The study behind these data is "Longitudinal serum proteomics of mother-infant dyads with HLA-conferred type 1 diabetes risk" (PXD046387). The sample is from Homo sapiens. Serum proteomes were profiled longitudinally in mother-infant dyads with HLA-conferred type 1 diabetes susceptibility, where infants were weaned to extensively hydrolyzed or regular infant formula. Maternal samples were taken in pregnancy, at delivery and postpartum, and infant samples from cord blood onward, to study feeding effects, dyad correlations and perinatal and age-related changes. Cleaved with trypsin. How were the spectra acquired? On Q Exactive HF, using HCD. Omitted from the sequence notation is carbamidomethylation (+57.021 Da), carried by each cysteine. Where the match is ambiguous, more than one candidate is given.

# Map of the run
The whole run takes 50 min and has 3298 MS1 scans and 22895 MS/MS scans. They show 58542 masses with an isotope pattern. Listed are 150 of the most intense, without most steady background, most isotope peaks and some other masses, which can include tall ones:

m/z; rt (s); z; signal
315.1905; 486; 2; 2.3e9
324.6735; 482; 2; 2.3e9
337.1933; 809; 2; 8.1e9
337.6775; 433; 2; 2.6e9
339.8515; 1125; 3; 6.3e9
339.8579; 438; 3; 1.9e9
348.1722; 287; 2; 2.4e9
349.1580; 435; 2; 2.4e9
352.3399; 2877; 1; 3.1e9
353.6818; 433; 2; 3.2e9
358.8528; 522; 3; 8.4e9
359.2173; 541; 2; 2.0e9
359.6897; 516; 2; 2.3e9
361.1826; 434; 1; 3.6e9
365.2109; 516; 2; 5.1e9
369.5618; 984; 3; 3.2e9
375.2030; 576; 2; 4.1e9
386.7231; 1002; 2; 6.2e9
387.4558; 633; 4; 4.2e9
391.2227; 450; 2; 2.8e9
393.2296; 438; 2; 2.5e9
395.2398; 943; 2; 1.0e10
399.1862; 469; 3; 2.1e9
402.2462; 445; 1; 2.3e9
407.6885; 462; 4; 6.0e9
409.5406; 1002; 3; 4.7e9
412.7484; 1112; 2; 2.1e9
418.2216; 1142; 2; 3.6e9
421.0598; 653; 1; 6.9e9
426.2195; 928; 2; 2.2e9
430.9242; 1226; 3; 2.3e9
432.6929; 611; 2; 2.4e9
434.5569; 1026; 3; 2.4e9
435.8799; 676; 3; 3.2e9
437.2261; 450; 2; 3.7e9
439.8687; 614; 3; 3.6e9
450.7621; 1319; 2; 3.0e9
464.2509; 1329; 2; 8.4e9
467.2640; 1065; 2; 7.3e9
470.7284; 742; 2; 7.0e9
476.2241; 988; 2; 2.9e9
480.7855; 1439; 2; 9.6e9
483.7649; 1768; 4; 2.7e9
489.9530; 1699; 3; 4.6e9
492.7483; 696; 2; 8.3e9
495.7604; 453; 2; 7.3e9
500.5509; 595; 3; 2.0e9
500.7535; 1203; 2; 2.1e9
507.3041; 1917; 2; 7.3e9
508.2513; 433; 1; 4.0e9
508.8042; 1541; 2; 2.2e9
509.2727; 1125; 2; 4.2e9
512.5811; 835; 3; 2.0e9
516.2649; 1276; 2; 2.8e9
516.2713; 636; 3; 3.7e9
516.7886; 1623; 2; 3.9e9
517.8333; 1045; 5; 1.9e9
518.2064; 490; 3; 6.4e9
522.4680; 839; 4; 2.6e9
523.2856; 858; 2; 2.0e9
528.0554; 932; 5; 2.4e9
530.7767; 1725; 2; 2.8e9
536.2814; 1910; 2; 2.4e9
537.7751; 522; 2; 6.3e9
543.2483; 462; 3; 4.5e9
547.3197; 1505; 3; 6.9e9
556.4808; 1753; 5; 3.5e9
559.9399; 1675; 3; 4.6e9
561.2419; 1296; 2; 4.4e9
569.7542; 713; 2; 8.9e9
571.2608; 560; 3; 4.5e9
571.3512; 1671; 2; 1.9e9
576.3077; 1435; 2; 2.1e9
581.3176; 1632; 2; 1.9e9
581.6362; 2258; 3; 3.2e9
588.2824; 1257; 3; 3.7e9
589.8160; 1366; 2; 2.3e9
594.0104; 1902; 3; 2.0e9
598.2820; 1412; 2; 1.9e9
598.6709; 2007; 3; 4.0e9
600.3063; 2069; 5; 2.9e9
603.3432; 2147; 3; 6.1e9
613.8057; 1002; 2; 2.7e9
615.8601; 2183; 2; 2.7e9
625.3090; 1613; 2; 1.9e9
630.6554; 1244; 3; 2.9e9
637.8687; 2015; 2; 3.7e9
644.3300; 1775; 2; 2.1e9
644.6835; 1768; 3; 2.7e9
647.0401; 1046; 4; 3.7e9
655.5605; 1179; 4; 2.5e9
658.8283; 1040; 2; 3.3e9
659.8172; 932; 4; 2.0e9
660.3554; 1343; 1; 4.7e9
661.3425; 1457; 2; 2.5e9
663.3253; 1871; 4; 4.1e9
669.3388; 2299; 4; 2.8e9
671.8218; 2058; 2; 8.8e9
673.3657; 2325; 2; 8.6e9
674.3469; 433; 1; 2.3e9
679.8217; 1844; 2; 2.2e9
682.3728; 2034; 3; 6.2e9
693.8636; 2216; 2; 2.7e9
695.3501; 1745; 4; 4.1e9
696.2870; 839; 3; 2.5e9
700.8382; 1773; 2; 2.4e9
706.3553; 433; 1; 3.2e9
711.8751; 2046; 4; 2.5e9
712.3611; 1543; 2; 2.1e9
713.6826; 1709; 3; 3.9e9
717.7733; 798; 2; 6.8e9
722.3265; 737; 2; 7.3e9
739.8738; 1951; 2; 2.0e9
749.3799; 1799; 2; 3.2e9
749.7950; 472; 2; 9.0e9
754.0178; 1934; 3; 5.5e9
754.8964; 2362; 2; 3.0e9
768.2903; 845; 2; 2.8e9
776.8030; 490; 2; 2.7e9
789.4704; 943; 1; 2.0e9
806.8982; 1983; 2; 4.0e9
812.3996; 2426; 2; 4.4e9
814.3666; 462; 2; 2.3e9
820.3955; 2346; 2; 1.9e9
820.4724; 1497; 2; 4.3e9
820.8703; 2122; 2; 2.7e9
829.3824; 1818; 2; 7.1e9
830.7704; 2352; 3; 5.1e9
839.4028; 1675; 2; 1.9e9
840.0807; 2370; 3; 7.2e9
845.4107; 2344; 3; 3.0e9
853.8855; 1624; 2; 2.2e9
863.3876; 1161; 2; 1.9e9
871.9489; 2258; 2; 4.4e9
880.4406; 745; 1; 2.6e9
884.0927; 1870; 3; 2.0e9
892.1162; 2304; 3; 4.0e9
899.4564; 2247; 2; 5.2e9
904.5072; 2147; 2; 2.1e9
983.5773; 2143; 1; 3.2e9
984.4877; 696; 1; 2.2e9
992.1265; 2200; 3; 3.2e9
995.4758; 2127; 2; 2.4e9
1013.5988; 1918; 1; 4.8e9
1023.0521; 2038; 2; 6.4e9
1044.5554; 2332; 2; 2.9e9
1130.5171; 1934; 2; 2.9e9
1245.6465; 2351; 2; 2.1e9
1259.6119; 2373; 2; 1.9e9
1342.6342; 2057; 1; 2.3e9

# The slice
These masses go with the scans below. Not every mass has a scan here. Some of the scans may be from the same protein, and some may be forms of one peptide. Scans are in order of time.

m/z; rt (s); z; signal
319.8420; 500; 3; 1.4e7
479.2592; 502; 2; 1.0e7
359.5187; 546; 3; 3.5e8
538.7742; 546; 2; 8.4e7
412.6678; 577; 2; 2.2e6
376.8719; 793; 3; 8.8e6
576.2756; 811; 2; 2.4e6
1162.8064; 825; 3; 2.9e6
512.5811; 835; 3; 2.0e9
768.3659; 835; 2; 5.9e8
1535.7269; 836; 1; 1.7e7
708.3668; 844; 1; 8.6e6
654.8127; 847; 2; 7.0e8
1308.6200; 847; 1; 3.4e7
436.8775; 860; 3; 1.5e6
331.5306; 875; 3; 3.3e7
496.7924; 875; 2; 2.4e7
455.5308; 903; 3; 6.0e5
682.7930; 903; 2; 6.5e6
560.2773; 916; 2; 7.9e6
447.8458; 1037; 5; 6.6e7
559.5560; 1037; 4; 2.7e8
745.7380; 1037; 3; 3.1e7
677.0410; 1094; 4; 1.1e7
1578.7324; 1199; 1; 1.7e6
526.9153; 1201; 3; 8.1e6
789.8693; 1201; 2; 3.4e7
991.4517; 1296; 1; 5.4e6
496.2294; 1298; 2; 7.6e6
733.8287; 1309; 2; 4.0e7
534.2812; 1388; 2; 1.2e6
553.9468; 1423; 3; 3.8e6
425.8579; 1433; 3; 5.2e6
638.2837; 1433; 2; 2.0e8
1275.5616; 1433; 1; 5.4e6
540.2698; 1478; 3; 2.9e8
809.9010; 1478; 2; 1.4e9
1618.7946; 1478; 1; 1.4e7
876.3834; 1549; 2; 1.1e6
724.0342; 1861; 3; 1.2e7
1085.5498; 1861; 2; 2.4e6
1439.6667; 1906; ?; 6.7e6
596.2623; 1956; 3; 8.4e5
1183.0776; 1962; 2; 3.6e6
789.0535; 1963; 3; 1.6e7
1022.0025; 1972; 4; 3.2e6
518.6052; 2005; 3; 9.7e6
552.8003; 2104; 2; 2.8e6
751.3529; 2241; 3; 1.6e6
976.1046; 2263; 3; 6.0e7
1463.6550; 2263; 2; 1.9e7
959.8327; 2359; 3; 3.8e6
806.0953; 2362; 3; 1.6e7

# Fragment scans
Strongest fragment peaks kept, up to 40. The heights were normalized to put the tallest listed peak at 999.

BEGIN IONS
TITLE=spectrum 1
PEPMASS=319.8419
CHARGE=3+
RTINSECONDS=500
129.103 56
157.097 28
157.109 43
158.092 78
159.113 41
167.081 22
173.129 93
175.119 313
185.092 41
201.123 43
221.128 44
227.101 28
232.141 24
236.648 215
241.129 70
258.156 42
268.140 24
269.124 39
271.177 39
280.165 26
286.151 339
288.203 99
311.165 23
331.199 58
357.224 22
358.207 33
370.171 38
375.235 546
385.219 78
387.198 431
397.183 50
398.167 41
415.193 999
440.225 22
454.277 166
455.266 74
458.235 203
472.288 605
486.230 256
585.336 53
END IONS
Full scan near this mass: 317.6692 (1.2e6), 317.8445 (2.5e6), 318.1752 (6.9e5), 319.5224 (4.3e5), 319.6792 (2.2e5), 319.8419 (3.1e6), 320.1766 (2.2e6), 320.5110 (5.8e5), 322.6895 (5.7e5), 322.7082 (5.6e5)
Identified fragments: 157.097 (internal-PS-CO), 157.109 (y1-H2O), 158.092 (y1-NH3), 167.081 (internal-PS-H2O), 173.129 (internal-SL-CO), 175.119 (y1), 185.092 (internal-PS), 201.123 (internal-SL), 236.648 (y4^2+), 258.156 (a2), 268.140 (b2-H2O), 269.124 (b2-NH3), 271.177 (y2-NH3), 286.151 (b2), 288.203 (y2), 357.224 (y3-H2O), 358.207 (y3-NH3), 375.235 (y3), 387.198 (a3), 397.183 (b3-H2O), 398.167 (b3-NH3), 415.193 (b3), 454.277 (y4-H2O), 458.235 (a4), 472.288 (y4), 486.230 (b4)
Peptide matches:
  REEAPSLR, probability 99%
Protein: Fibrinogen beta chain (FGB, P02675)

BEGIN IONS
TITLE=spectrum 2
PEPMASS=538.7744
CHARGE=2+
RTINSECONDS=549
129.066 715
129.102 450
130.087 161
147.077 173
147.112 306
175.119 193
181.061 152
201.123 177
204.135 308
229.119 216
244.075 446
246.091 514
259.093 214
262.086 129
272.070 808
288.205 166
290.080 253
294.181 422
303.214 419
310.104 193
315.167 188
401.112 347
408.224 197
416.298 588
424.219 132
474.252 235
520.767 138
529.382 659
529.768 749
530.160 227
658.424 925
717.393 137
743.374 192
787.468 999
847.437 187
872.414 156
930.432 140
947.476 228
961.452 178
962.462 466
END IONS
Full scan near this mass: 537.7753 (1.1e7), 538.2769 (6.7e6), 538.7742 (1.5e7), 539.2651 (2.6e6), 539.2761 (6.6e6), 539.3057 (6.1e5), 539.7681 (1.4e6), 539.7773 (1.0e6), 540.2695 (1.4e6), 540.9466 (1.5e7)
Identified fragments: 129.102 (y1-H2O), 130.087 (y1-NH3), 147.112 (y1), 259.093 (internal-EE), 262.086 (a2), 272.070 (b2-H2O), 290.080 (b2), 303.214 (y2), 401.112 (b3-H2O), 416.298 (y3), 474.252 (y7^2+), 529.382 (y4), 529.768 (parent-H2O^2+), 530.160 (b4-H2O), 658.424 (y5), 787.468 (y6), 930.432 (b7)
Peptide matches:
  ECEEIIRK, probability 99%
Protein: Fibrinogen beta chain (FGB, P02675)

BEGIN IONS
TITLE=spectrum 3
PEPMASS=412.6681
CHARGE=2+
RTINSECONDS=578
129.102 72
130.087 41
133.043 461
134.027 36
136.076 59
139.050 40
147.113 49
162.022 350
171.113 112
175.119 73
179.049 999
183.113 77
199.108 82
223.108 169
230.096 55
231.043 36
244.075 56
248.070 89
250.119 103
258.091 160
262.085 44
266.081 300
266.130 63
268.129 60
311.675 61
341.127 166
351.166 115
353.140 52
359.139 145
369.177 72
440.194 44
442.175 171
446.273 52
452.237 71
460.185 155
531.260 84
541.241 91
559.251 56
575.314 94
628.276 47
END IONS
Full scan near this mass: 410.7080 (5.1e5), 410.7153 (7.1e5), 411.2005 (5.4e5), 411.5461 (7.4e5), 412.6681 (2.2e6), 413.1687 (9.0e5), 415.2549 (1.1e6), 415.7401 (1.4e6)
Identified fragments: 133.043 (imm(C(cam))), 171.113 (a2), 179.049 (y1), 199.108 (b2), 230.096 (internal-PC-CO), 244.075 (internal-CT-H2O), 248.070 (y2-H2O), 258.091 (internal-PC), 262.085 (internal-CT), 266.081 (y2), 341.127 (b3-H2O), 359.139 (b3), 442.175 (b4-H2O), 460.185 (b4), 531.260 (a5), 541.241 (b5-H2O), 559.251 (b5), 628.276 (b6-H2O)
Peptide matches:
  TPCTVSC, probability 98%
Protein: Fibrinogen beta chain (FGB, P02675)

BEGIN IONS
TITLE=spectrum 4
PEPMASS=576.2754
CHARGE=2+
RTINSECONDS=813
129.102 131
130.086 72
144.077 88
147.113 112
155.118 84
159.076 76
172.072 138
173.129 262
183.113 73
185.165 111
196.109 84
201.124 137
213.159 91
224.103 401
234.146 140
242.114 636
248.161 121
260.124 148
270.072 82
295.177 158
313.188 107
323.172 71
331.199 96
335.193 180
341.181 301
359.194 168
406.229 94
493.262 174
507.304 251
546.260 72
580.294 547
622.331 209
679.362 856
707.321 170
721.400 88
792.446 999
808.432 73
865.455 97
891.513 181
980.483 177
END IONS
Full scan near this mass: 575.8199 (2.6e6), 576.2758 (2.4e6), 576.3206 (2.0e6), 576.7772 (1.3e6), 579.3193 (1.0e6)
Identified fragments: 129.102 (y1-H2O), 130.086 (y1-NH3), 144.077 (a1), 147.113 (y1), 172.072 (b1), 270.072 (b2-NH3), 507.304 (y4), 622.331 (y5), 721.400 (y6), 808.432 (y7), 865.455 (y8), 980.483 (y9)
Peptide matches:
  (carb)-QDGSVDFGRK, probability 85%
Protein: Fibrinogen beta chain (FGB, P02675)

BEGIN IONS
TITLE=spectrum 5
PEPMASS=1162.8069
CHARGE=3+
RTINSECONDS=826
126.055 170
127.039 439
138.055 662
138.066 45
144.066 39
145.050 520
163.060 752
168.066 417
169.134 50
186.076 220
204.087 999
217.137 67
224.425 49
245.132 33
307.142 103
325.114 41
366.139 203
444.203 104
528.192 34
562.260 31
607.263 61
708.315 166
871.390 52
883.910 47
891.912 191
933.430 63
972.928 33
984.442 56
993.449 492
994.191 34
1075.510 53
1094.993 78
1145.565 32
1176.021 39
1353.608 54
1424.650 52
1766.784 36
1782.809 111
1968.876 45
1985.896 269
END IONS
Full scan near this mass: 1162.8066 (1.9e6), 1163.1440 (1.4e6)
Identified fragments: 138.055 (ox HexNAc fragment), 144.066 (ox HexNAc fragment), 168.066 (ox HexNAc-2H2O), 186.076 (ox HexNAc-H2O), 204.087 (ox HexNAc), 217.137 (a2), 245.132 (b2), 307.142 (y2), 366.139 (ox HexHexNAc), 444.203 (y3), 528.192 (ox Hex2HexNAc), 562.260 (b5), 607.263 (y4), 708.315 (y5), 891.912 (Y0^2+), 993.449 (Y1^2+), 1075.510 (b10), 1094.993 (Y2^2+), 1176.021 (Y3^2+), 1782.809 (Y0), 1985.896 (Y1)
Peptide matches:
  LMSTEASQN(HexNAc2Hex8)ITYHCK as its M+1 isotope, probability 90%
Protein: Collagen alpha-1(I) chain (COL1A1, P02452)

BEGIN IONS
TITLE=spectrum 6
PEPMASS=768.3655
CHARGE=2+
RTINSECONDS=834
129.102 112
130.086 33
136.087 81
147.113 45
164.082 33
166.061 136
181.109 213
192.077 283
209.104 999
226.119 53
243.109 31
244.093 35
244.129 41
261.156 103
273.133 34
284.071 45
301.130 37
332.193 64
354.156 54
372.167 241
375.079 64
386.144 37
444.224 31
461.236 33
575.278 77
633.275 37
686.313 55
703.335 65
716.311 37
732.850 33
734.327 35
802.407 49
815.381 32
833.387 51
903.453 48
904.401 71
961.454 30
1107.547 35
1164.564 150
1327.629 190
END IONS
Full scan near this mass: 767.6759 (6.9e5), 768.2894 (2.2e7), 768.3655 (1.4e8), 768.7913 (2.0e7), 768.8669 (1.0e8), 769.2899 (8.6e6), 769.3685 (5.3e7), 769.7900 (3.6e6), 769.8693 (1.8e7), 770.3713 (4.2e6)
Identified fragments: 129.102 (y1-H2O), 130.086 (y1-NH3), 147.113 (y1), 181.109 (a2), 209.104 (b2), 243.109 (internal-QN), 244.093 (internal-NE), 244.129 (y2-NH3), 261.156 (y2), 273.133 (internal-HY-CO), 301.130 (internal-HY), 332.193 (y3), 354.156 (b3-H2O), 372.167 (b3), 461.236 (y4), 575.278 (y5), 633.275 (b6), 686.313 (y6-NH3), 703.335 (y6), 716.311 (b7-H2O), 732.850 (y13^2+), 734.327 (b7), 802.407 (y7), 815.381 (b8-H2O), 833.387 (b8), 903.453 (y8), 961.454 (b9), 1107.547 (y10), 1164.564 (y11), 1327.629 (y12)
Peptide matches:
  AHYGGFTVQNEANK, probability 99%
Protein: Fibrinogen beta chain (FGB, P02675)

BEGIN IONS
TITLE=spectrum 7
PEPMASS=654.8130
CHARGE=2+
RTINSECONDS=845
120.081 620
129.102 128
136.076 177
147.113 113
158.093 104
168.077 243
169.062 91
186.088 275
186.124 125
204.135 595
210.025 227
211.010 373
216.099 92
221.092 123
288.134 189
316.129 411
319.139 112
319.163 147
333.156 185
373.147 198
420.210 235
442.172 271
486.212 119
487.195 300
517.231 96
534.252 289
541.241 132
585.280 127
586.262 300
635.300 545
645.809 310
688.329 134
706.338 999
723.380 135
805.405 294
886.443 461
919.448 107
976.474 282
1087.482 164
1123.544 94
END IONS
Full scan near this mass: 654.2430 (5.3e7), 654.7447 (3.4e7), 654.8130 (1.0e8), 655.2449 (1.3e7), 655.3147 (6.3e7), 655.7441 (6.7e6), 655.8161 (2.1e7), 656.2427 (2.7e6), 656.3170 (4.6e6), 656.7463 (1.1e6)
Identified fragments: 120.081 (imm(F)), 129.102 (y1-H2O), 147.113 (y1), 158.093 (a2), 168.077 (b2-H2O), 169.062 (b2-NH3), 186.088 (b2), 186.124 (y2-H2O), 204.135 (y2), 216.099 (internal-TN), 316.129 (b3-NH3), 319.139 (internal-FGN), 319.163 (y3), 333.156 (b3), 373.147 (b4-NH3), 420.210 (y4), 486.212 (b5-H2O), 487.195 (b5-NH3), 517.231 (y5-NH3), 534.252 (y5), 585.280 (b6-H2O), 586.262 (b6-NH3), 635.300 (y6), 645.809 (parent-H2O^2+), 688.329 (y7-H2O), 706.338 (y7), 805.405 (y8), 919.448 (y9), 976.474 (y10), 1087.482 (b11-H2O), 1123.544 (y11)
Peptide matches:
  QGFGNVATNTDGK, probability 99%
Protein: Fibrinogen beta chain (FGB, P02675)

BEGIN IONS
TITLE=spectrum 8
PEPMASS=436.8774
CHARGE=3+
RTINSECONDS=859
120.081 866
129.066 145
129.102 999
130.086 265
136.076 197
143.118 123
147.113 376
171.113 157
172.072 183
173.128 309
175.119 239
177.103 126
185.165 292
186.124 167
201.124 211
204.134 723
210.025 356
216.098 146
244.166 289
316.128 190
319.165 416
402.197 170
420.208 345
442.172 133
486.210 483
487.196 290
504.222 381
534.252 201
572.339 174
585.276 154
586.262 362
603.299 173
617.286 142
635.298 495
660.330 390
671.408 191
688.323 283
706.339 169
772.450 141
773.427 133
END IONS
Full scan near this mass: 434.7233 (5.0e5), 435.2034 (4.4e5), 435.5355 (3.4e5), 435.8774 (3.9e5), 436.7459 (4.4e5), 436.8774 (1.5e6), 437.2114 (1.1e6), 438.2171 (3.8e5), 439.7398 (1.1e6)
The same neutral mass as scan 7, at another charge and at about the same time. Shared peaks include scan 7's y1, y2, y3, y4, y5, y6 and y7.
Identified fragments: 120.081 (imm(F)), 129.102 (y1-H2O), 130.086 (y1-NH3), 143.118 (internal-VA-CO), 147.113 (y1), 171.113 (internal-VA), 172.072 (internal-GN), 186.124 (y2-H2O), 204.134 (y2), 216.098 (internal-TN), 316.128 (b3-NH3), 319.165 (y3), 402.197 (y4-H2O), 420.208 (y4), 486.210 (b5-H2O), 487.196 (b5-NH3), 504.222 (b5), 534.252 (y5), 585.276 (b6-H2O), 586.262 (b6-NH3), 603.299 (b6), 617.286 (y6-H2O), 635.298 (y6), 688.323 (y7-H2O), 706.339 (y7)
Peptide matches:
  QGFGNVATNTDGK, probability 99%
Protein: Fibrinogen beta chain (FGB, P02675)

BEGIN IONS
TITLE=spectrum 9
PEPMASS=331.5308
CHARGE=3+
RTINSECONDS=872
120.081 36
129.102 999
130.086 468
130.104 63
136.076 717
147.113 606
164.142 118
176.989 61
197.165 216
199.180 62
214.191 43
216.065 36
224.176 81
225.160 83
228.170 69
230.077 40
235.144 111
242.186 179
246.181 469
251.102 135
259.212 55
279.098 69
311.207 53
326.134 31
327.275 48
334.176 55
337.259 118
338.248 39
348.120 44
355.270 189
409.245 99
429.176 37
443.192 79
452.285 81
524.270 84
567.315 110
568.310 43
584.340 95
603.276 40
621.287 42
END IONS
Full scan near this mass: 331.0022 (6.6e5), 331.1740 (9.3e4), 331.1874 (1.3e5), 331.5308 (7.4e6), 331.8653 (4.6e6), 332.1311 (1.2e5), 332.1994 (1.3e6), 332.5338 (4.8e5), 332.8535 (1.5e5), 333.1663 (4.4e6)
Identified fragments: 129.102 (y1-H2O), 130.086 (y1-NH3), 130.104 (y1-H2O M+1), 136.076 (imm(Y)), 147.113 (y1), 214.191 (a2), 224.176 (b2-H2O), 225.160 (b2-NH3), 228.170 (y2-H2O), 230.077 (internal-ND), 242.186 (b2), 246.181 (y2), 251.102 (internal-DY-CO), 279.098 (internal-DY), 327.275 (a3), 337.259 (b3-H2O), 338.248 (b3-NH3), 355.270 (b3), 409.245 (y3), 452.285 (b4-NH3), 524.270 (y4), 567.315 (b5-NH3), 584.340 (b5), 621.287 (y5-NH3)
Peptide matches:
  KLINDYVK, probability 99%
Protein: Alpha-1-antichymotrypsin (SERPINA3, P01011)

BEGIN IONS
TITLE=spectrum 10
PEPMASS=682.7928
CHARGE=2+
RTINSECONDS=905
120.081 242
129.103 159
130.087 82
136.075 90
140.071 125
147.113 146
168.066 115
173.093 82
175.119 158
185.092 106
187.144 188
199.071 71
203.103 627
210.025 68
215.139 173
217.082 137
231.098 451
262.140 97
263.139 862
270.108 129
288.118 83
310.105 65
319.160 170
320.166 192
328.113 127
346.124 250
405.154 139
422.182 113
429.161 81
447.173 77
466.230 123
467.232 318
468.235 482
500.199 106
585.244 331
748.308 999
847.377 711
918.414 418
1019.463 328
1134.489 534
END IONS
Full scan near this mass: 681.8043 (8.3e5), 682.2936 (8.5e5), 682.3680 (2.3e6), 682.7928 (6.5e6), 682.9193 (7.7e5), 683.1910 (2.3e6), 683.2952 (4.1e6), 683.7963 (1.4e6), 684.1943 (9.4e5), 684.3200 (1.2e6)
Identified fragments: 136.075 (imm(Y)), 175.119 (y1), 199.071 (internal-DT-H2O), 203.103 (a2), 217.082 (internal-DT), 231.098 (b2), 328.113 (b3-H2O), 346.124 (b3), 405.154 (y3-NH3), 422.182 (y3), 429.161 (b4-H2O), 447.173 (b4), 585.244 (y4), 748.308 (y5), 918.414 (y7), 1019.463 (y8), 1134.489 (y9)
Peptide matches:
  SE(me)DTGIYYCSR, probability 85%

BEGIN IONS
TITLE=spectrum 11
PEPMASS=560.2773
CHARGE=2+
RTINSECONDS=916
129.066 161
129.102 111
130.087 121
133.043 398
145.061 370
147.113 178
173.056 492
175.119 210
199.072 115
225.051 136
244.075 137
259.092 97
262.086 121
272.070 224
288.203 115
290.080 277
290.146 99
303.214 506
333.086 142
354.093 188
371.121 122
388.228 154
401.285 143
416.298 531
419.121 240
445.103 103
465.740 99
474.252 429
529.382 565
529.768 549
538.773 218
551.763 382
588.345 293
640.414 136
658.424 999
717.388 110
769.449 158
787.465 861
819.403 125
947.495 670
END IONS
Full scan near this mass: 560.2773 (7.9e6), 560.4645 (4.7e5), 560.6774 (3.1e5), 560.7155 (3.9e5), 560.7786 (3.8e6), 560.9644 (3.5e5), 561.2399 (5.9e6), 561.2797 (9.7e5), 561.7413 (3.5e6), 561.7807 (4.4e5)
Against scan 2, this peptide measures about 43.01 Da heavier. The peaks in common include scan 2's y1, y2, y3, y4, y5, y6 and y7^2+. Shifted by that mass: scan 2's b2 to 333.086.
Identified fragments: 129.102 (y1-H2O), 130.087 (y1-NH3), 133.043 (imm(C(cam))), 145.061 (a1), 147.113 (y1), 173.056 (b1), 259.092 (internal-EE), 262.086 (internal-CE-CO), 272.070 (internal-CE-H2O), 290.080 (internal-CE), 303.214 (y2), 333.086 (b2), 416.298 (y3), 419.121 (internal-CEE), 465.740 (y7-NH3^2+), 474.252 (y7^2+), 529.382 (y4), 551.763 (parent-NH3^2+), 640.414 (y5-H2O), 658.424 (y5), 769.449 (y6-H2O), 787.465 (y6), 947.495 (y7)
Peptide matches:
  (carb)-ECEEIIRK, probability 90%
Protein: Fibrinogen beta chain (FGB, P02675)

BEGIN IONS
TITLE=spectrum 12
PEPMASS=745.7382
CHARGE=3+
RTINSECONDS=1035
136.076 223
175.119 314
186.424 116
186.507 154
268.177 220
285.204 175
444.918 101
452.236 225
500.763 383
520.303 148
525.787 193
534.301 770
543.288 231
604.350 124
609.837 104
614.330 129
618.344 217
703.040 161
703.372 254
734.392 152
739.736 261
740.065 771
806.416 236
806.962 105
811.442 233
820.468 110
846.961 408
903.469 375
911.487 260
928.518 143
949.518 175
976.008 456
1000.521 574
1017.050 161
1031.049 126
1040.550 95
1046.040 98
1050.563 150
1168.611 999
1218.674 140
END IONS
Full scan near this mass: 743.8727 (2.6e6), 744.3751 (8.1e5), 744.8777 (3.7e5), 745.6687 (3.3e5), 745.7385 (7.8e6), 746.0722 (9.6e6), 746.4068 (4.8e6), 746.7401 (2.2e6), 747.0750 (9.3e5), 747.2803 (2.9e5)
Identified fragments: 136.076 (imm(Y)), 175.119 (y1), 268.177 (b2-NH3), 285.204 (b2), 452.236 (y9^2+), 500.763 (y10^2+), 525.787 (b9-NH3^2+), 534.301 (b9^2+), 543.288 (b4), 609.837 (b11-NH3^2+), 614.330 (b5), 618.344 (b11^2+), 703.040 (y20^3+), 703.372 (y20^3+ M+1), 739.736 (parent-H2O^3+), 740.065 (parent-NH3^3+), 806.416 (y8), 811.442 (y16^2+), 820.468 (b15^2+), 846.961 (y17^2+), 903.469 (y9), 911.487 (b8), 949.518 (b19^2+), 976.008 (y19^2+), 1000.521 (y10), 1031.049 (b20^2+), 1050.563 (b9-NH3), 1168.611 (y12)
Peptide matches:
  KREEAPSLRPAPPPISGGGYR, probability 99%
Protein: Fibrinogen beta chain (FGB, P02675)

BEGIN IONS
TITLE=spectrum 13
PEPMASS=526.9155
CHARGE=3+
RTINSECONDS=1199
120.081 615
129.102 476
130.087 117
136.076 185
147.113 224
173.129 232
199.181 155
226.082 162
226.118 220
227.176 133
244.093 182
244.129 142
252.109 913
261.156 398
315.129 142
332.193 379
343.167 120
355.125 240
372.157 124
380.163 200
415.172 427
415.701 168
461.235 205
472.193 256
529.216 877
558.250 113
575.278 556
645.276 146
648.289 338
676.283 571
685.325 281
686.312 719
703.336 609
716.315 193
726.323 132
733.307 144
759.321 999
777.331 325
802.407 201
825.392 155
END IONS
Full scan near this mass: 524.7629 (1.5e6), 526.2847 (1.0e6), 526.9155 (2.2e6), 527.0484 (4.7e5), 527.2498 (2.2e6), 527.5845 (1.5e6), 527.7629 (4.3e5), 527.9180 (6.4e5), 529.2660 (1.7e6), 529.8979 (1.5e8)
Against scan 6, this peptide measures about 43.01 Da heavier. Shared peaks include scan 6's y1, y2, y3, y4, y5, y6 and y7. Moved by the same mass: that scan's b2 to 252.109, b3 to 415.172, b6 to 676.283, b7 to 777.331.
Identified fragments: 120.081 (imm(F)), 129.102 (y1-H2O), 130.087 (y1-NH3), 136.076 (imm(Y)), 147.113 (y1), 226.082 (internal-NE-H2O), 244.093 (internal-NE), 244.129 (y2-NH3), 252.109 (b2), 261.156 (y2), 315.129 (internal-NEA), 332.193 (y3), 343.167 (y6-H2O^2+), 380.163 (b7-H2O^2+), 415.172 (b3), 461.235 (y4), 472.193 (b4), 529.216 (b5), 558.250 (y5-NH3), 575.278 (y5), 648.289 (a6), 676.283 (b6), 685.325 (y6-H2O), 686.312 (y6-NH3), 703.336 (y6), 759.321 (b7-H2O), 777.331 (b7), 802.407 (y7)
Peptide matches:
  (carb)-AHYGGFTVQNEANK, probability 90%
Protein: Fibrinogen beta chain (FGB, P02675)

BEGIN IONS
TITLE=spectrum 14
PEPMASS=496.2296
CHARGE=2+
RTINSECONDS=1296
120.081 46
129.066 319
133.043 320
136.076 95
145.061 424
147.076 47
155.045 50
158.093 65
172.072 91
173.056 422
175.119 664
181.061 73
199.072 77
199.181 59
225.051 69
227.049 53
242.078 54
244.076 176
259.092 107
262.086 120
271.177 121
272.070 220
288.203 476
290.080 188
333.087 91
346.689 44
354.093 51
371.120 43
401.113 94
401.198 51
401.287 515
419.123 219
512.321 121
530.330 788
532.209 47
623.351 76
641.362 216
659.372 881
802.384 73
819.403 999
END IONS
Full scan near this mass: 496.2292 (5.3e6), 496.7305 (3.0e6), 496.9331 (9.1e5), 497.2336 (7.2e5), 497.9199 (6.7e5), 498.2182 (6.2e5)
Relative to scan 11, this peptide measures about 128.10 Da lighter. Shared peaks include scan 11's b1 and b2. Moved by the same mass: that scan's y2 to 175.119 (y1 here), y3 to 288.203 (y2 here), y4 to 401.287 (y3 here), y5 to 530.330 (y4 here), y6 to 659.372 (y5 here).
Identified fragments: 133.043 (imm(C(cam))), 145.061 (a1), 158.093 (y1-NH3), 173.056 (b1), 175.119 (y1), 259.092 (internal-EE), 262.086 (internal-CE-CO), 271.177 (y2-NH3), 272.070 (internal-CE-H2O), 288.203 (y2), 290.080 (internal-CE), 333.087 (b2), 401.113 (internal-CEE-H2O), 401.198 (y6-H2O^2+), 401.287 (y3), 419.123 (internal-CEE), 512.321 (y4-H2O), 530.330 (y4), 532.209 (internal-CEEI), 641.362 (y5-H2O), 659.372 (y5), 802.384 (y6-NH3), 819.403 (y6)
Peptide matches:
  (carb)-ECEEIIR, probability 90%
Protein: Fibrinogen beta chain (FGB, P02675)

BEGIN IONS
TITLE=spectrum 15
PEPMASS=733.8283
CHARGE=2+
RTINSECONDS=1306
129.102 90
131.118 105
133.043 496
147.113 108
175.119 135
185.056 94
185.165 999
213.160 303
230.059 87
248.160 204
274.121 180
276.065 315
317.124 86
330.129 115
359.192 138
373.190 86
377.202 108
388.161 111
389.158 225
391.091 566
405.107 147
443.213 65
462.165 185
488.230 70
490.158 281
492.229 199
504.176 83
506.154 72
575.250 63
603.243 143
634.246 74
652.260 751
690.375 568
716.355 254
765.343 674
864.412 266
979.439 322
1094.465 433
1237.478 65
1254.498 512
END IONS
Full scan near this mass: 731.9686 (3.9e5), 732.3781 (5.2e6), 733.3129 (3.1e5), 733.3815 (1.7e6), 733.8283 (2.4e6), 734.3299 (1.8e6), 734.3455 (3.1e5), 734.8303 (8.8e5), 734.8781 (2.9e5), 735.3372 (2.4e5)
Identified fragments: 129.102 (y1-H2O), 133.043 (imm(C(cam))), 147.113 (y1), 185.165 (a2), 213.160 (b2), 248.160 (y2), 274.121 (internal-LC), 276.065 (internal-CD), 330.129 (internal-DDV), 359.192 (y3-H2O), 373.190 (b3), 377.202 (y3), 391.091 (internal-CDD), 405.107 (internal-CDE), 443.213 (internal-DDVI), 490.158 (internal-CDDV), 492.229 (y4), 504.176 (internal-LCDD), 506.154 (internal-CDET), 575.250 (a5), 603.243 (b5), 634.246 (y5-H2O), 652.260 (y5), 765.343 (y6), 864.412 (y7), 979.439 (y8), 1094.465 (y9), 1237.478 (y10-NH3), 1254.498 (y10)
Peptide matches:
  VLCDDVICDETK, probability 99%
Protein: Collagen alpha-1(I) chain (COL1A1, P02452)

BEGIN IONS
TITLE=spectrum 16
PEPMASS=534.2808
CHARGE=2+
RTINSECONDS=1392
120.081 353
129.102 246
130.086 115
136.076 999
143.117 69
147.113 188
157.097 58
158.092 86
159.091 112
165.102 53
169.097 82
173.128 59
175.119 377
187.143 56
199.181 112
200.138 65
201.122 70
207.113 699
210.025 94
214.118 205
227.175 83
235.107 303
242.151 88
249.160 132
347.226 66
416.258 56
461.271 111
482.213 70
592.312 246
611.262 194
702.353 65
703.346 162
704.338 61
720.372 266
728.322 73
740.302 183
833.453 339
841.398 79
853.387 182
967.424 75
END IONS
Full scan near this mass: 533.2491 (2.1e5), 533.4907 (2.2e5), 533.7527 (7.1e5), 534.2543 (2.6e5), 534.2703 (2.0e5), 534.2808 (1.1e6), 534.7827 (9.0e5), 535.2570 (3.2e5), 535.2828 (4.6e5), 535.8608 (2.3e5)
Identified fragments: 129.102 (y1-H2O), 130.086 (y1-NH3), 136.076 (imm(Y)), 147.113 (y1), 173.128 (internal-SL-CO), 201.122 (internal-SL), 207.113 (a2), 235.107 (b2), 242.151 (internal-LQ), 347.226 (y3), 461.271 (y4), 592.312 (y5), 702.353 (y6-H2O), 703.346 (y6-NH3), 720.372 (y6), 833.453 (y7)
Peptide matches:
  AYLQMNSLK, probability 99%
Protein: Immunoglobulin heavy variable 3-49 (IGHV3-49, A0A0A0MS15) (or a close relative)

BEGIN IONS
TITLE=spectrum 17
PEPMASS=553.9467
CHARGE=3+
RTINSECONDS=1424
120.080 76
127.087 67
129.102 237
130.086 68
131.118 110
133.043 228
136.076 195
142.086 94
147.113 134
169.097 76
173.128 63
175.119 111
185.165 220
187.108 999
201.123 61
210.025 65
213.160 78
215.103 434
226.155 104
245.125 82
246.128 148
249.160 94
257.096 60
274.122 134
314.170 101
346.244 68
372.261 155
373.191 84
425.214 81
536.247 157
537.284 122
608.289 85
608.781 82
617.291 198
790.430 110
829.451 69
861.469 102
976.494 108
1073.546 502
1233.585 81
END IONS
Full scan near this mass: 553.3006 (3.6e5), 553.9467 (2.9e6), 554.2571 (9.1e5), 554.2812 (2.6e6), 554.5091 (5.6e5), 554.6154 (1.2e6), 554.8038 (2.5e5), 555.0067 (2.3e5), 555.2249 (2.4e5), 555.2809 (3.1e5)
Identified fragments: 129.102 (y1-H2O), 130.086 (y1-NH3), 133.043 (imm(C(cam))), 147.113 (y1), 173.128 (internal-SL-CO), 185.165 (internal-VI-CO), 187.108 (a2), 201.123 (internal-SL), 213.160 (internal-VI), 215.103 (b2), 246.128 (internal-IC-CO), 274.122 (internal-IC), 314.170 (b3), 346.244 (y3), 373.191 (internal-VIC), 608.289 (y11-H2O^2+), 608.781 (y11-NH3^2+), 617.291 (y11^2+), 790.430 (y7), 861.469 (y8), 976.494 (y9), 1073.546 (y10), 1233.585 (y11)
Peptide matches:
  DVVICPDASLEDAKK, probability 99%
Protein: Parkinson disease protein 7 (PARK7, Q99497)

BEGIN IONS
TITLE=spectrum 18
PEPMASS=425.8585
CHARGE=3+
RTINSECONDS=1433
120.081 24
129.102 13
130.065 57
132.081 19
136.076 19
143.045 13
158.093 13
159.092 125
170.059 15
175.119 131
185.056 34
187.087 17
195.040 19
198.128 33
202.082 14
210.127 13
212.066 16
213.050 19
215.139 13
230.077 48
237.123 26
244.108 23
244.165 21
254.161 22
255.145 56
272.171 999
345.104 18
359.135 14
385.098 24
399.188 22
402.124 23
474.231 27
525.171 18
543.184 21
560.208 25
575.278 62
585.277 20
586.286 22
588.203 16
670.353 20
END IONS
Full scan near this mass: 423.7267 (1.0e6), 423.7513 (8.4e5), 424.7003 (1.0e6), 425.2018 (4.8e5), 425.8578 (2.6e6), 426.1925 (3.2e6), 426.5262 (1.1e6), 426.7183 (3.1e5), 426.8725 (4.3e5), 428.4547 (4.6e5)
Identified fragments: 158.093 (y1-NH3), 159.092 (imm(W)), 175.119 (y1), 202.082 (a2), 212.066 (b2-H2O), 213.050 (b2-NH3), 215.139 (internal-LT), 230.077 (b2), 244.108 (internal-GW), 254.161 (y2-H2O), 255.145 (y2-NH3), 272.171 (y2), 345.104 (b3), 359.135 (internal-DGW), 385.098 (b4-NH3), 402.124 (b4), 474.231 (y4), 560.208 (a5), 575.278 (y5), 588.203 (b5), 670.353 (y6-H2O)
Peptide matches:
  DNDGWLTSDPR, probability 99%
Protein: Fibrinogen beta chain (FGB, P02675)

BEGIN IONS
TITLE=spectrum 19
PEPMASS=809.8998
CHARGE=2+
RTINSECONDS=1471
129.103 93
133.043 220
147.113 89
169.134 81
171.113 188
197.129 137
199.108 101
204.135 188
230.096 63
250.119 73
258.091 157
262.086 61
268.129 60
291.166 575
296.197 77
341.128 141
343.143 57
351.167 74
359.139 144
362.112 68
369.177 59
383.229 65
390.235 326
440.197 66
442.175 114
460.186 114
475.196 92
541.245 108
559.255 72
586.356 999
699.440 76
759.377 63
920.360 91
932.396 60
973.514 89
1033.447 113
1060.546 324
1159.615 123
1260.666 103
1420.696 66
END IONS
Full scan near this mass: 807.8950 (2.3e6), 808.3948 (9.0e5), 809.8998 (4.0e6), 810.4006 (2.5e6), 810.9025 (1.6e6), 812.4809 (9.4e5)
Relative to scan 3, the neutral mass is about 794.46 Da heavier. Recurring here: that scan's b2, b3, b4 and b5. Moved by the same mass: scan 3's y1 to 973.514 (y9 here), y2 to 1060.546 (y10 here).
Identified fragments: 129.103 (y1-H2O), 133.043 (imm(C(cam))), 147.113 (y1), 169.134 (internal-PV-CO), 171.113 (a2), 197.129 (internal-PV), 199.108 (b2), 204.135 (y2), 230.096 (internal-PC-CO), 258.091 (internal-PC), 262.086 (internal-CT), 291.166 (y3), 296.197 (internal-PVV), 341.128 (b3-H2O), 359.139 (b3), 362.112 (internal-SCN), 383.229 (internal-PVVS), 390.235 (y4), 442.175 (b4-H2O), 460.186 (b4), 475.196 (internal-SCNI), 541.245 (b5-H2O), 559.255 (b5), 586.356 (y6), 699.440 (y7), 759.377 (y14^2+), 920.360 (b8), 973.514 (y9), 1033.447 (b9), 1060.546 (y10), 1159.615 (y11), 1260.666 (y12), 1420.696 (y13)
Peptide matches:
  TPCTVSCNIPVVSGK, probability 99%
Protein: Fibrinogen beta chain (FGB, P02675)

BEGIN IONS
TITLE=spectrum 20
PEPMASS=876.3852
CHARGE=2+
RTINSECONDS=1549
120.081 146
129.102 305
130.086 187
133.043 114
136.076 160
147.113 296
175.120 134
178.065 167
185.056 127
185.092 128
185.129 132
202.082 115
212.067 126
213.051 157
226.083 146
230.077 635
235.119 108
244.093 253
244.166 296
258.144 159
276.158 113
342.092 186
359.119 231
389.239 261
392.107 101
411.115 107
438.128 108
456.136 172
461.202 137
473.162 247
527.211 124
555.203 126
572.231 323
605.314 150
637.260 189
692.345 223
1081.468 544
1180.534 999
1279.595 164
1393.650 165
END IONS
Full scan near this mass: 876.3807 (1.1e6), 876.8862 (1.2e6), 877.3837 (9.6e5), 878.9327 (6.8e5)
Identified fragments: 129.102 (y1-H2O), 130.086 (y1-NH3), 136.076 (imm(Y)), 147.113 (y1), 202.082 (a2), 212.067 (b2-H2O), 213.051 (b2-NH3), 226.083 (internal-NE-H2O), 230.077 (b2), 244.093 (internal-NE), 258.144 (y2-H2O), 276.158 (y2), 342.092 (b3-NH3), 359.119 (b3), 389.239 (y3), 456.136 (b4-NH3), 473.162 (b4), 555.203 (b5-NH3), 572.231 (b5), 605.314 (y5), 692.345 (y6), 1081.468 (y9), 1180.534 (y10), 1279.595 (y11), 1393.650 (y12)
Peptide matches:
  DNENVVN(-nh3)EYSSELEK, probability 70%
Protein: Fibrinogen beta chain (FGB, P02675), if the peptide is right

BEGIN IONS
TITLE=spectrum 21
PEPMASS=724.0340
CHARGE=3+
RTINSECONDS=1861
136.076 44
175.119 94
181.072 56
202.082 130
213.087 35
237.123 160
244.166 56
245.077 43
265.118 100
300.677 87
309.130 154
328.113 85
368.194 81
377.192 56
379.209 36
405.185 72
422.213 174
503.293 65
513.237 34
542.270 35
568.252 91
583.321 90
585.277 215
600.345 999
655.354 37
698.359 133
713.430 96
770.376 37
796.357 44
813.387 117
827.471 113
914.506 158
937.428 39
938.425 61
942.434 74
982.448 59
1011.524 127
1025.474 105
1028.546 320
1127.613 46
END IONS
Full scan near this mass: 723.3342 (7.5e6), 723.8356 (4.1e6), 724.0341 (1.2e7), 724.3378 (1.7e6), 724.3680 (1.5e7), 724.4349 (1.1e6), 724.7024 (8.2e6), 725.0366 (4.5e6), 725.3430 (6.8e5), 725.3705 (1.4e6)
Identified fragments: 136.076 (imm(Y)), 175.119 (y1), 181.072 (b1), 202.082 (internal-NS), 245.077 (internal-DE), 300.677 (y5^2+), 309.130 (b2), 405.185 (b3-NH3), 422.213 (b3), 503.293 (y4), 513.237 (b8-H2O^2+), 568.252 (b4-NH3), 583.321 (y5-NH3), 585.277 (b4), 600.345 (y5), 698.359 (b5), 713.430 (y6), 796.357 (b6-NH3), 813.387 (b6), 827.471 (y7), 914.506 (y8), 942.434 (b7), 1011.524 (y9-NH3), 1025.474 (b8-H2O), 1028.546 (y9), 1127.613 (y10)
Peptide matches:
  (carb)-HQLYIDETVNSNIPTNLR, probability 90%
Protein: Fibrinogen beta chain (FGB, P02675)

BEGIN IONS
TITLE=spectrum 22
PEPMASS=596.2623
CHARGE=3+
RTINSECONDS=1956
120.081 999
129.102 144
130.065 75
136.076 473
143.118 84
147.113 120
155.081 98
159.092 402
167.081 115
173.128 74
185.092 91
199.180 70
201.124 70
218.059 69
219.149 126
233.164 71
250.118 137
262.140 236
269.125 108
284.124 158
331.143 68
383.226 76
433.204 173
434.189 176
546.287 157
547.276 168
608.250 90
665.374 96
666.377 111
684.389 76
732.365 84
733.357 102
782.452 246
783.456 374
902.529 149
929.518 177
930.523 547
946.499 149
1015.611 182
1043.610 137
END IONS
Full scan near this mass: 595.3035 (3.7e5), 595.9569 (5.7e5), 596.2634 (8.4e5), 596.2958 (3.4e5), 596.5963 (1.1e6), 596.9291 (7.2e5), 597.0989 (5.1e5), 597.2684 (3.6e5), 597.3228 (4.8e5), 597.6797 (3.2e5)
Identified fragments: 129.102 (y1-H2O), 136.076 (imm(Y)), 147.113 (y1), 159.092 (imm(W)), 250.118 (a2), 262.140 (y2), 284.124 (internal-PGE), 331.143 (internal-CGL), 434.189 (y4), 547.276 (y5), 608.250 (b5), 733.357 (y6)
Peptide matches:
  NYCGLPGEYWLGN(deam)DK, probability 75%
  N(deam)YCGLPGEYWLGNDK, probability 5%
Positional isomers that this scan does not fully resolve.
Protein: Fibrinogen beta chain (FGB, P02675), if the peptide is right

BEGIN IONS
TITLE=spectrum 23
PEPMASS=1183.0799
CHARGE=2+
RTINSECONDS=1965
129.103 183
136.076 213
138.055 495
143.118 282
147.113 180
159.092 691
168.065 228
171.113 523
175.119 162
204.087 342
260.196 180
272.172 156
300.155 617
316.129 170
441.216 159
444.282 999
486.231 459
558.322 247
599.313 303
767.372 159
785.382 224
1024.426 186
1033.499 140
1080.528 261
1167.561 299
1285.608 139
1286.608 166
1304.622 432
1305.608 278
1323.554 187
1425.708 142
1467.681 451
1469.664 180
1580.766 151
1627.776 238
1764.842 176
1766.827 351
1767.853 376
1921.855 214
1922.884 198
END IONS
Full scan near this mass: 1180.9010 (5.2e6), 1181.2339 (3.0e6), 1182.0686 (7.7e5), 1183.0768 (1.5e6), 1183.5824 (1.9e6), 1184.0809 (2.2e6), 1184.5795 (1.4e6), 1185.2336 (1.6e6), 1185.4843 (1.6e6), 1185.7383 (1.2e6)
Identified fragments: 129.103 (y1-H2O), 136.076 (imm(Y)), 143.118 (a2), 147.113 (y1), 159.092 (imm(W)), 171.113 (b2), 260.196 (y2), 300.155 (b3), 316.129 (internal-EW), 444.282 (y4), 486.231 (b4), 558.322 (y5), 599.313 (b5), 767.372 (b7-H2O), 785.382 (b7), 1033.499 (y18^2+), 1080.528 (y10), 1167.561 (y11), 1285.608 (b11), 1286.608 (y12-H2O), 1304.622 (y12), 1467.681 (y13), 1580.766 (y14), 1766.827 (y16), 1921.855 (b17)
Peptide matches:
  GLEWIGEIYHSGSTNYNPSLK, probability 99%
Protein: Immunoglobulin heavy variable 4-4 (IGHV4-4, A0A075B6R2)

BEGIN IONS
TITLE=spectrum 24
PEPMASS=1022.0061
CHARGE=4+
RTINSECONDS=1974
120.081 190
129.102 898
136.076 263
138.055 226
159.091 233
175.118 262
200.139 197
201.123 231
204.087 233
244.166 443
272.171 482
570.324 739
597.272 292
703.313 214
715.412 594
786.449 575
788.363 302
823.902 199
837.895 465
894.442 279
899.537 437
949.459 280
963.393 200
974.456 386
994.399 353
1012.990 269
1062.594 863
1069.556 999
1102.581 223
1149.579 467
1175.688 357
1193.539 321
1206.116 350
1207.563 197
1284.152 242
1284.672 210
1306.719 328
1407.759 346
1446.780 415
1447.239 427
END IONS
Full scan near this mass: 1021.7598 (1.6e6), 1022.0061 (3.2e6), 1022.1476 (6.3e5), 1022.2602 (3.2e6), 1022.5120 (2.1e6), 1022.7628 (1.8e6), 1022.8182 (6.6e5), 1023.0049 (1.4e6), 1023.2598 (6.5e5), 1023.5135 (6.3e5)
Identified fragments: 175.118 (y1), 200.139 (b2), 597.272 (b12^2+), 703.313 (b14^2+), 788.363 (b16^2+), 837.895 (b17^2+), 894.442 (b18^2+), 974.456 (b19^2+), 1069.556 (y18^2+), 1149.579 (y19^2+), 1193.539 (b12), 1206.116 (y20^2+), 1284.152 (y22^2+)
Peptide matches:
  KAPDAGGCLHADPDLGVLCPTGCQLQEALLQ(deam)QERPIR, probability 25%
  KAPDAGGCLHADPDLGVLCPTGCQLQEALLQQ(deam)ERPIR, probability 20%
  KAPDAGGCLHADPDLGVLCPTGCQLQ(deam)EALLQQERPIR, probability 20%
  KAPDAGGCLHADPDLGVLCPTGCQ(deam)LQEALLQQERPIR, probability 15%
Positional isomers that this scan does not fully resolve.
Protein: Fibrinogen beta chain (FGB, P02675)

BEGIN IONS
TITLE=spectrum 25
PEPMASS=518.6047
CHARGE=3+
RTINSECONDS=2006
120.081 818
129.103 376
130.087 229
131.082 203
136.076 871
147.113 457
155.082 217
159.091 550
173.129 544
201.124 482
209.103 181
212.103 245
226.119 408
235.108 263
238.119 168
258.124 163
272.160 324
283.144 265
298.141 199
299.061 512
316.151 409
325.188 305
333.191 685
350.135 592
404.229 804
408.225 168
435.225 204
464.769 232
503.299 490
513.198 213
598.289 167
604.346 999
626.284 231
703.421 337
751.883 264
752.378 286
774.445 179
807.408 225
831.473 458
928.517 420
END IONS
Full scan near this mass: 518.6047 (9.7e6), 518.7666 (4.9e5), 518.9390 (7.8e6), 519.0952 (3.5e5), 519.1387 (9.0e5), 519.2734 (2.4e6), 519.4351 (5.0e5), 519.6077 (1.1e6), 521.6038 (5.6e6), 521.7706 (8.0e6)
Identified fragments: 120.081 (imm(F)), 129.103 (y1-H2O), 130.087 (y1-NH3), 136.076 (imm(Y)), 147.113 (y1), 155.082 (internal-PG), 159.091 (imm(W)), 173.129 (a2), 201.124 (b2), 226.119 (internal-PGA), 258.124 (internal-AW), 272.160 (internal-AVT), 298.141 (b3-H2O), 316.151 (b3), 325.188 (internal-PGAV), 333.191 (y2), 350.135 (internal-SDF), 404.229 (y3), 464.769 (y9^2+), 503.299 (y4), 513.198 (internal-SDFY), 598.289 (a5), 604.346 (y5), 626.284 (b5), 703.421 (y6), 774.445 (y7), 831.473 (y8), 928.517 (y9)
Peptide matches:
  ISDFYPGAVTVAWK, probability 99%
Protein: Immunoglobulin lambda constant 2 (IGLC2, P0DOY2) (or a close relative)

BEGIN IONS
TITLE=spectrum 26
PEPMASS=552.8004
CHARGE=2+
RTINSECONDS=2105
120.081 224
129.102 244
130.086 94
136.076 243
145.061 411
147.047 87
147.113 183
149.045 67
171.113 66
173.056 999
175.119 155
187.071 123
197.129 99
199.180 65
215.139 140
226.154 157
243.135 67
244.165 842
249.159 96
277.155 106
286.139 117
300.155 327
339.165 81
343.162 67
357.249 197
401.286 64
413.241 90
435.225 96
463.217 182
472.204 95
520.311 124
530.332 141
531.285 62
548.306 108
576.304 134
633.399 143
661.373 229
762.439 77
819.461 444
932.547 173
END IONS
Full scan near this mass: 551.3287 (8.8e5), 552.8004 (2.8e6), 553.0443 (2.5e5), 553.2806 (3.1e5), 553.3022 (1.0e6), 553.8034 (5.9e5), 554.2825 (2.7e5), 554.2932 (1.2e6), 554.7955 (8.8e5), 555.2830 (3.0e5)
Identified fragments: 129.102 (y1-H2O), 130.086 (y1-NH3), 136.076 (imm(Y)), 145.061 (a1), 147.113 (y1), 171.113 (internal-IG), 173.056 (b1), 187.071 (internal-GE), 215.139 (internal-EL-CO), 226.154 (y2-H2O), 243.135 (internal-EL), 244.165 (y2), 249.159 (internal-LY-CO), 277.155 (internal-LY), 286.139 (b2), 300.155 (internal-IGE), 343.162 (b3), 357.249 (y3), 413.241 (internal-IGEL), 463.217 (internal-GELY), 472.204 (b4), 520.311 (y4), 633.399 (y5), 762.439 (y6), 819.461 (y7), 932.547 (y8)
Peptide matches:
  (carb)-EIGELYLPK, probability 90%
Protein: Alpha-1-antichymotrypsin (SERPINA3, P01011)

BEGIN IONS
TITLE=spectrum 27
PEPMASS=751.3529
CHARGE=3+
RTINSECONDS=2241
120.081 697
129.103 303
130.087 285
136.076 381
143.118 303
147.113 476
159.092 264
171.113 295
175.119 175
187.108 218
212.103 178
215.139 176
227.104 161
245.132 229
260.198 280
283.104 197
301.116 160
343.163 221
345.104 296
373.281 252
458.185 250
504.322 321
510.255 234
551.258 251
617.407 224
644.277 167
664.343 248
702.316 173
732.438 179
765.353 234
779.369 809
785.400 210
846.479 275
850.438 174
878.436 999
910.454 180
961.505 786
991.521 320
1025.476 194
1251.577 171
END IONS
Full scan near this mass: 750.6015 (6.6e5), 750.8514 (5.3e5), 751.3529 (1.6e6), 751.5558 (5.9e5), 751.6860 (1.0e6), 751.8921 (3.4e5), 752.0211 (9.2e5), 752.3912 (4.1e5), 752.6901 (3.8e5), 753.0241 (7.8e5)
Identified fragments: 129.103 (y1-H2O), 130.087 (y1-NH3), 136.076 (imm(Y)), 143.118 (a2), 147.113 (y1), 159.092 (imm(W)), 171.113 (b2), 510.255 (y4), 910.454 (y8), 1025.476 (y9), 1251.577 (y11)
Peptide matches:
  GLEWMGLVDPEDGETIYAEK, probability 90%
Protein: Immunoglobulin heavy variable 1-69-2 (IGHV1-69-2, A0A0G2JMI3)

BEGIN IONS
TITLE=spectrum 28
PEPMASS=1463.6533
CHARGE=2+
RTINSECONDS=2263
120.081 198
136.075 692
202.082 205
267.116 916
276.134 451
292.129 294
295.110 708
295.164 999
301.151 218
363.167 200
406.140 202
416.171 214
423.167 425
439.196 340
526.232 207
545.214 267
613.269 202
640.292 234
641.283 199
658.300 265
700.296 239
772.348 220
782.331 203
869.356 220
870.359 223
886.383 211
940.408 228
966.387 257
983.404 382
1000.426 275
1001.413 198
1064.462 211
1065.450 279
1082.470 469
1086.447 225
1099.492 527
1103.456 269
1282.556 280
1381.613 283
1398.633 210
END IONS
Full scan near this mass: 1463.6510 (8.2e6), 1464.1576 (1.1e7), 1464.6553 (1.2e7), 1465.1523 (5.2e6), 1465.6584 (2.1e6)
Identified fragments: 120.081 (imm(F)), 136.075 (imm(Y)), 202.082 (b2), 267.116 (internal-YM-CO), 276.134 (internal-FQ), 292.129 (internal-QY), 295.110 (internal-YM), 295.164 (y2), 301.151 (b3), 363.167 (internal-SFQ), 416.171 (b4), 423.167 (internal-QYM), 439.196 (internal-FQY), 545.214 (b5), 640.292 (b6-H2O), 641.283 (b6-NH3), 658.300 (b6), 700.296 (y5-NH3), 772.348 (b7), 869.356 (b8-NH3), 870.359 (b8-NH3 M+1), 886.383 (b8), 983.404 (b9-NH3), 1000.426 (b9), 1082.470 (b10-NH3), 1099.492 (b10), 1282.556 (b12-NH3), 1381.613 (b13-NH3), 1398.633 (b13)
Peptide matches:
  NSVDELNNNVEAVSQTSSSSFQYMYL, probability 90%
Protein: Fibrinogen beta chain (FGB, P02675)

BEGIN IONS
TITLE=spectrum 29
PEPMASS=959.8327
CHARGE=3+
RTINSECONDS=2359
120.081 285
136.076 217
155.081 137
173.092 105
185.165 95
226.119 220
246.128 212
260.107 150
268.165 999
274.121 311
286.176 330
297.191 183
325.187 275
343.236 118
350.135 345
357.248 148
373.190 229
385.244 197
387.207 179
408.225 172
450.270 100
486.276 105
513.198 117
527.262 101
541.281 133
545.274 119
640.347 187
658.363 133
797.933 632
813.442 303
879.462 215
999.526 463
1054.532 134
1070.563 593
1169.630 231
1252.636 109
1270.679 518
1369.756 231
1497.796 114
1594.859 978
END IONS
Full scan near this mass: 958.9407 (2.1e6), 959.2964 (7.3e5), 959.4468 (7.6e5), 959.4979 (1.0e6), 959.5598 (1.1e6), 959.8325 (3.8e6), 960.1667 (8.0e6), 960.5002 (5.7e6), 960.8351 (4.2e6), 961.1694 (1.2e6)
Identified fragments: 120.081 (imm(F)), 136.076 (imm(Y)), 155.081 (b2-H2O), 173.092 (b2), 226.119 (internal-PGA), 246.128 (internal-CL-CO), 260.107 (internal-VC), 268.165 (b3-H2O), 274.121 (internal-CL), 286.176 (b3), 325.187 (internal-PGAV), 343.236 (y3), 350.135 (internal-SDF), 357.248 (a4), 373.190 (internal-LVC), 385.244 (b4), 387.207 (internal-CLI), 486.276 (internal-LVCL), 513.198 (internal-SDFY), 527.262 (b5-H2O), 545.274 (b5), 640.347 (b6-H2O), 658.363 (b6), 797.933 (y16^2+), 813.442 (y8), 879.462 (y17^2+), 999.526 (y9), 1070.563 (y10), 1169.630 (y11), 1270.679 (y12), 1369.756 (y13), 1497.796 (y15), 1594.859 (y16)
Peptide matches:
  ATLVCLISDFYPGAVTVAWKAD(-h2o)SSPVK, probability 50%
  ATLVCLISDFYPGAVTVAWKADS(-h2o)SPVK, probability 20%
  ATLVCLISDFYPGAVTVAWKADSS(-h2o)PVK, probability 20%
Positional isomers that this scan does not fully resolve.
Protein: Immunoglobulin lambda constant 2 (IGLC2, P0DOY2) (or a close relative)

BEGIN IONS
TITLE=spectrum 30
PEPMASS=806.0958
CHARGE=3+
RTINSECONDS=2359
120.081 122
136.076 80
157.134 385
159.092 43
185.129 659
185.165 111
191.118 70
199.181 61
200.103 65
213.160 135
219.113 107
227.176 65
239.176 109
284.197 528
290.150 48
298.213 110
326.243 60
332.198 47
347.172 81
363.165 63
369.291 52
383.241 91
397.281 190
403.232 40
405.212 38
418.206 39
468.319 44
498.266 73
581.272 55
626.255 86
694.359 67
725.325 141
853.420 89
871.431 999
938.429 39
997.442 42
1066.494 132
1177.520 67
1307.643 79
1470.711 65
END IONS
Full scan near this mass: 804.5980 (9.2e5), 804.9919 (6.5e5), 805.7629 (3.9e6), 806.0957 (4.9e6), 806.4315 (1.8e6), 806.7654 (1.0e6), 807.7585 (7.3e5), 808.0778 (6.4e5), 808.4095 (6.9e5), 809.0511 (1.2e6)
Identified fragments: nothing assigned
Peptide matches: unassigned

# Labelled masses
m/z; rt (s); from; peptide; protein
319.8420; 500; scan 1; REEAPSLR; FGB
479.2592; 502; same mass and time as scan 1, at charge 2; REEAPSLR; FGB
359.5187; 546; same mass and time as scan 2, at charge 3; ECEEIIRK; FGB
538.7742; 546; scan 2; ECEEIIRK; FGB
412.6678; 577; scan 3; TPCTVSC; FGB
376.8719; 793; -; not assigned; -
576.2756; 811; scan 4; (carb)-QDGSVDFGRK; FGB
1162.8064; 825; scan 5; LMSTEASQN(HexNAc2Hex8)ITYHCK as its M+1 isotope; COL1A1
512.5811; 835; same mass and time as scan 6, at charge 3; AHYGGFTVQNEANK; FGB
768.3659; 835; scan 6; AHYGGFTVQNEANK; FGB
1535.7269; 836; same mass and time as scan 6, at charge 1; AHYGGFTVQNEANK; FGB
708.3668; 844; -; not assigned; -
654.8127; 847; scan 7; QGFGNVATNTDGK; FGB
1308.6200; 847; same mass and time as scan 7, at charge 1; QGFGNVATNTDGK; FGB
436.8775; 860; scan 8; QGFGNVATNTDGK; FGB
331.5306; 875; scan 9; KLINDYVK; SERPINA3
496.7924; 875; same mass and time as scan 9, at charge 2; KLINDYVK; SERPINA3
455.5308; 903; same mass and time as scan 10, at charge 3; SE(me)DTGIYYCSR; -
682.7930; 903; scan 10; SE(me)DTGIYYCSR; -
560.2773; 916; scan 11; (carb)-ECEEIIRK; FGB
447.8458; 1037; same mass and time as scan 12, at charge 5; KREEAPSLRPAPPPISGGGYR; FGB
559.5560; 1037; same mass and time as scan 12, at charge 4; KREEAPSLRPAPPPISGGGYR; FGB
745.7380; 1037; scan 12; KREEAPSLRPAPPPISGGGYR; FGB
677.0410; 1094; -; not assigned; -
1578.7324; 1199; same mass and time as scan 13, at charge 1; (carb)-AHYGGFTVQNEANK; FGB
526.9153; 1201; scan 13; (carb)-AHYGGFTVQNEANK; FGB
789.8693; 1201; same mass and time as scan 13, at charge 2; (carb)-AHYGGFTVQNEANK; FGB
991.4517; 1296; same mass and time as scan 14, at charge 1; (carb)-ECEEIIR; FGB
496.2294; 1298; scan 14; (carb)-ECEEIIR; FGB
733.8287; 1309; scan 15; VLCDDVICDETK; COL1A1
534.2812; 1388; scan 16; AYLQMNSLK; IGHV3-49 (or a close relative)
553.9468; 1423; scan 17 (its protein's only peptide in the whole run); DVVICPDASLEDAKK; PARK7 (rests on one peptide)
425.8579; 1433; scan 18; DNDGWLTSDPR; FGB
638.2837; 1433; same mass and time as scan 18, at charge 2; DNDGWLTSDPR; FGB
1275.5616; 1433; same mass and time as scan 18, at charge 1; DNDGWLTSDPR; FGB
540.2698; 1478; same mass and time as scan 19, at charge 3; TPCTVSCNIPVVSGK; FGB
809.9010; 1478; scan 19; TPCTVSCNIPVVSGK; FGB
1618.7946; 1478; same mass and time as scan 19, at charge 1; TPCTVSCNIPVVSGK; FGB
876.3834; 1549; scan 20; DNENVVN(-nh3)EYSSELEK (uncertain); FGB, if the peptide is right
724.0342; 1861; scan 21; (carb)-HQLYIDETVNSNIPTNLR; FGB
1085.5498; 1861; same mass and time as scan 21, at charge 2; (carb)-HQLYIDETVNSNIPTNLR; FGB
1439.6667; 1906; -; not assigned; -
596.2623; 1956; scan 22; NYCGLPGEYWLGN(deam)DK (uncertain); FGB, if the peptide is right
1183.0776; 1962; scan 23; GLEWIGEIYHSGSTNYNPSLK; IGHV4-4
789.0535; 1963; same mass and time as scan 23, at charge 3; GLEWIGEIYHSGSTNYNPSLK; IGHV4-4
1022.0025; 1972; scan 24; KAPDAGGCLHADPDLGVLCPTGCQLQEALLQ(deam)QERPIR (site uncertain); FGB
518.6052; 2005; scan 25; ISDFYPGAVTVAWK; IGLC2 (or a close relative)
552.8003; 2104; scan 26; (carb)-EIGELYLPK; SERPINA3
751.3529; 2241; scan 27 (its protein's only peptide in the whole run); GLEWMGLVDPEDGETIYAEK; IGHV1-69-2 (rests on one peptide)
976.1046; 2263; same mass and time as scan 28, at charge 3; NSVDELNNNVEAVSQTSSSSFQYMYL; FGB
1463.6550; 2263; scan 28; NSVDELNNNVEAVSQTSSSSFQYMYL; FGB
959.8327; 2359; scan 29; ATLVCLISDFYPGAVTVAWKAD(-h2o)SSPVK (site uncertain); IGLC2 (or a close relative)
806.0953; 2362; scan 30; not assigned; -

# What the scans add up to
- Scans 1, 2, 3, 4, 6, 7, 8, 11, 12, 13, 14, 18, 19, 21, 24 and 28: 13 peptides of Fibrinogen beta chain (FGB, P02675). These scans cover residues 52-72, 88-150, 179-196, 225-247, 286-295, 301-313, 354-367 and 411-421 of its 491 residues. Scans 20 and 22 may belong here too.
- Scans 5 and 15: 2 peptides of Collagen alpha-1(I) chain (COL1A1, P02452). These scans cover residues 68-79 and 1357-1371 of its 1464 residues.
- Scans 9 and 26: 2 peptides of Alpha-1-antichymotrypsin (SERPINA3, P01011). These scans cover residues 178-185 and 307-315 of its 423 residues.
- Scans 25 and 29: 2 peptides of Immunoglobulin lambda constant 2 (IGLC2, P0DOY2). These scans cover residues 24-50 of its 106 residues. Each could also come from a close relative.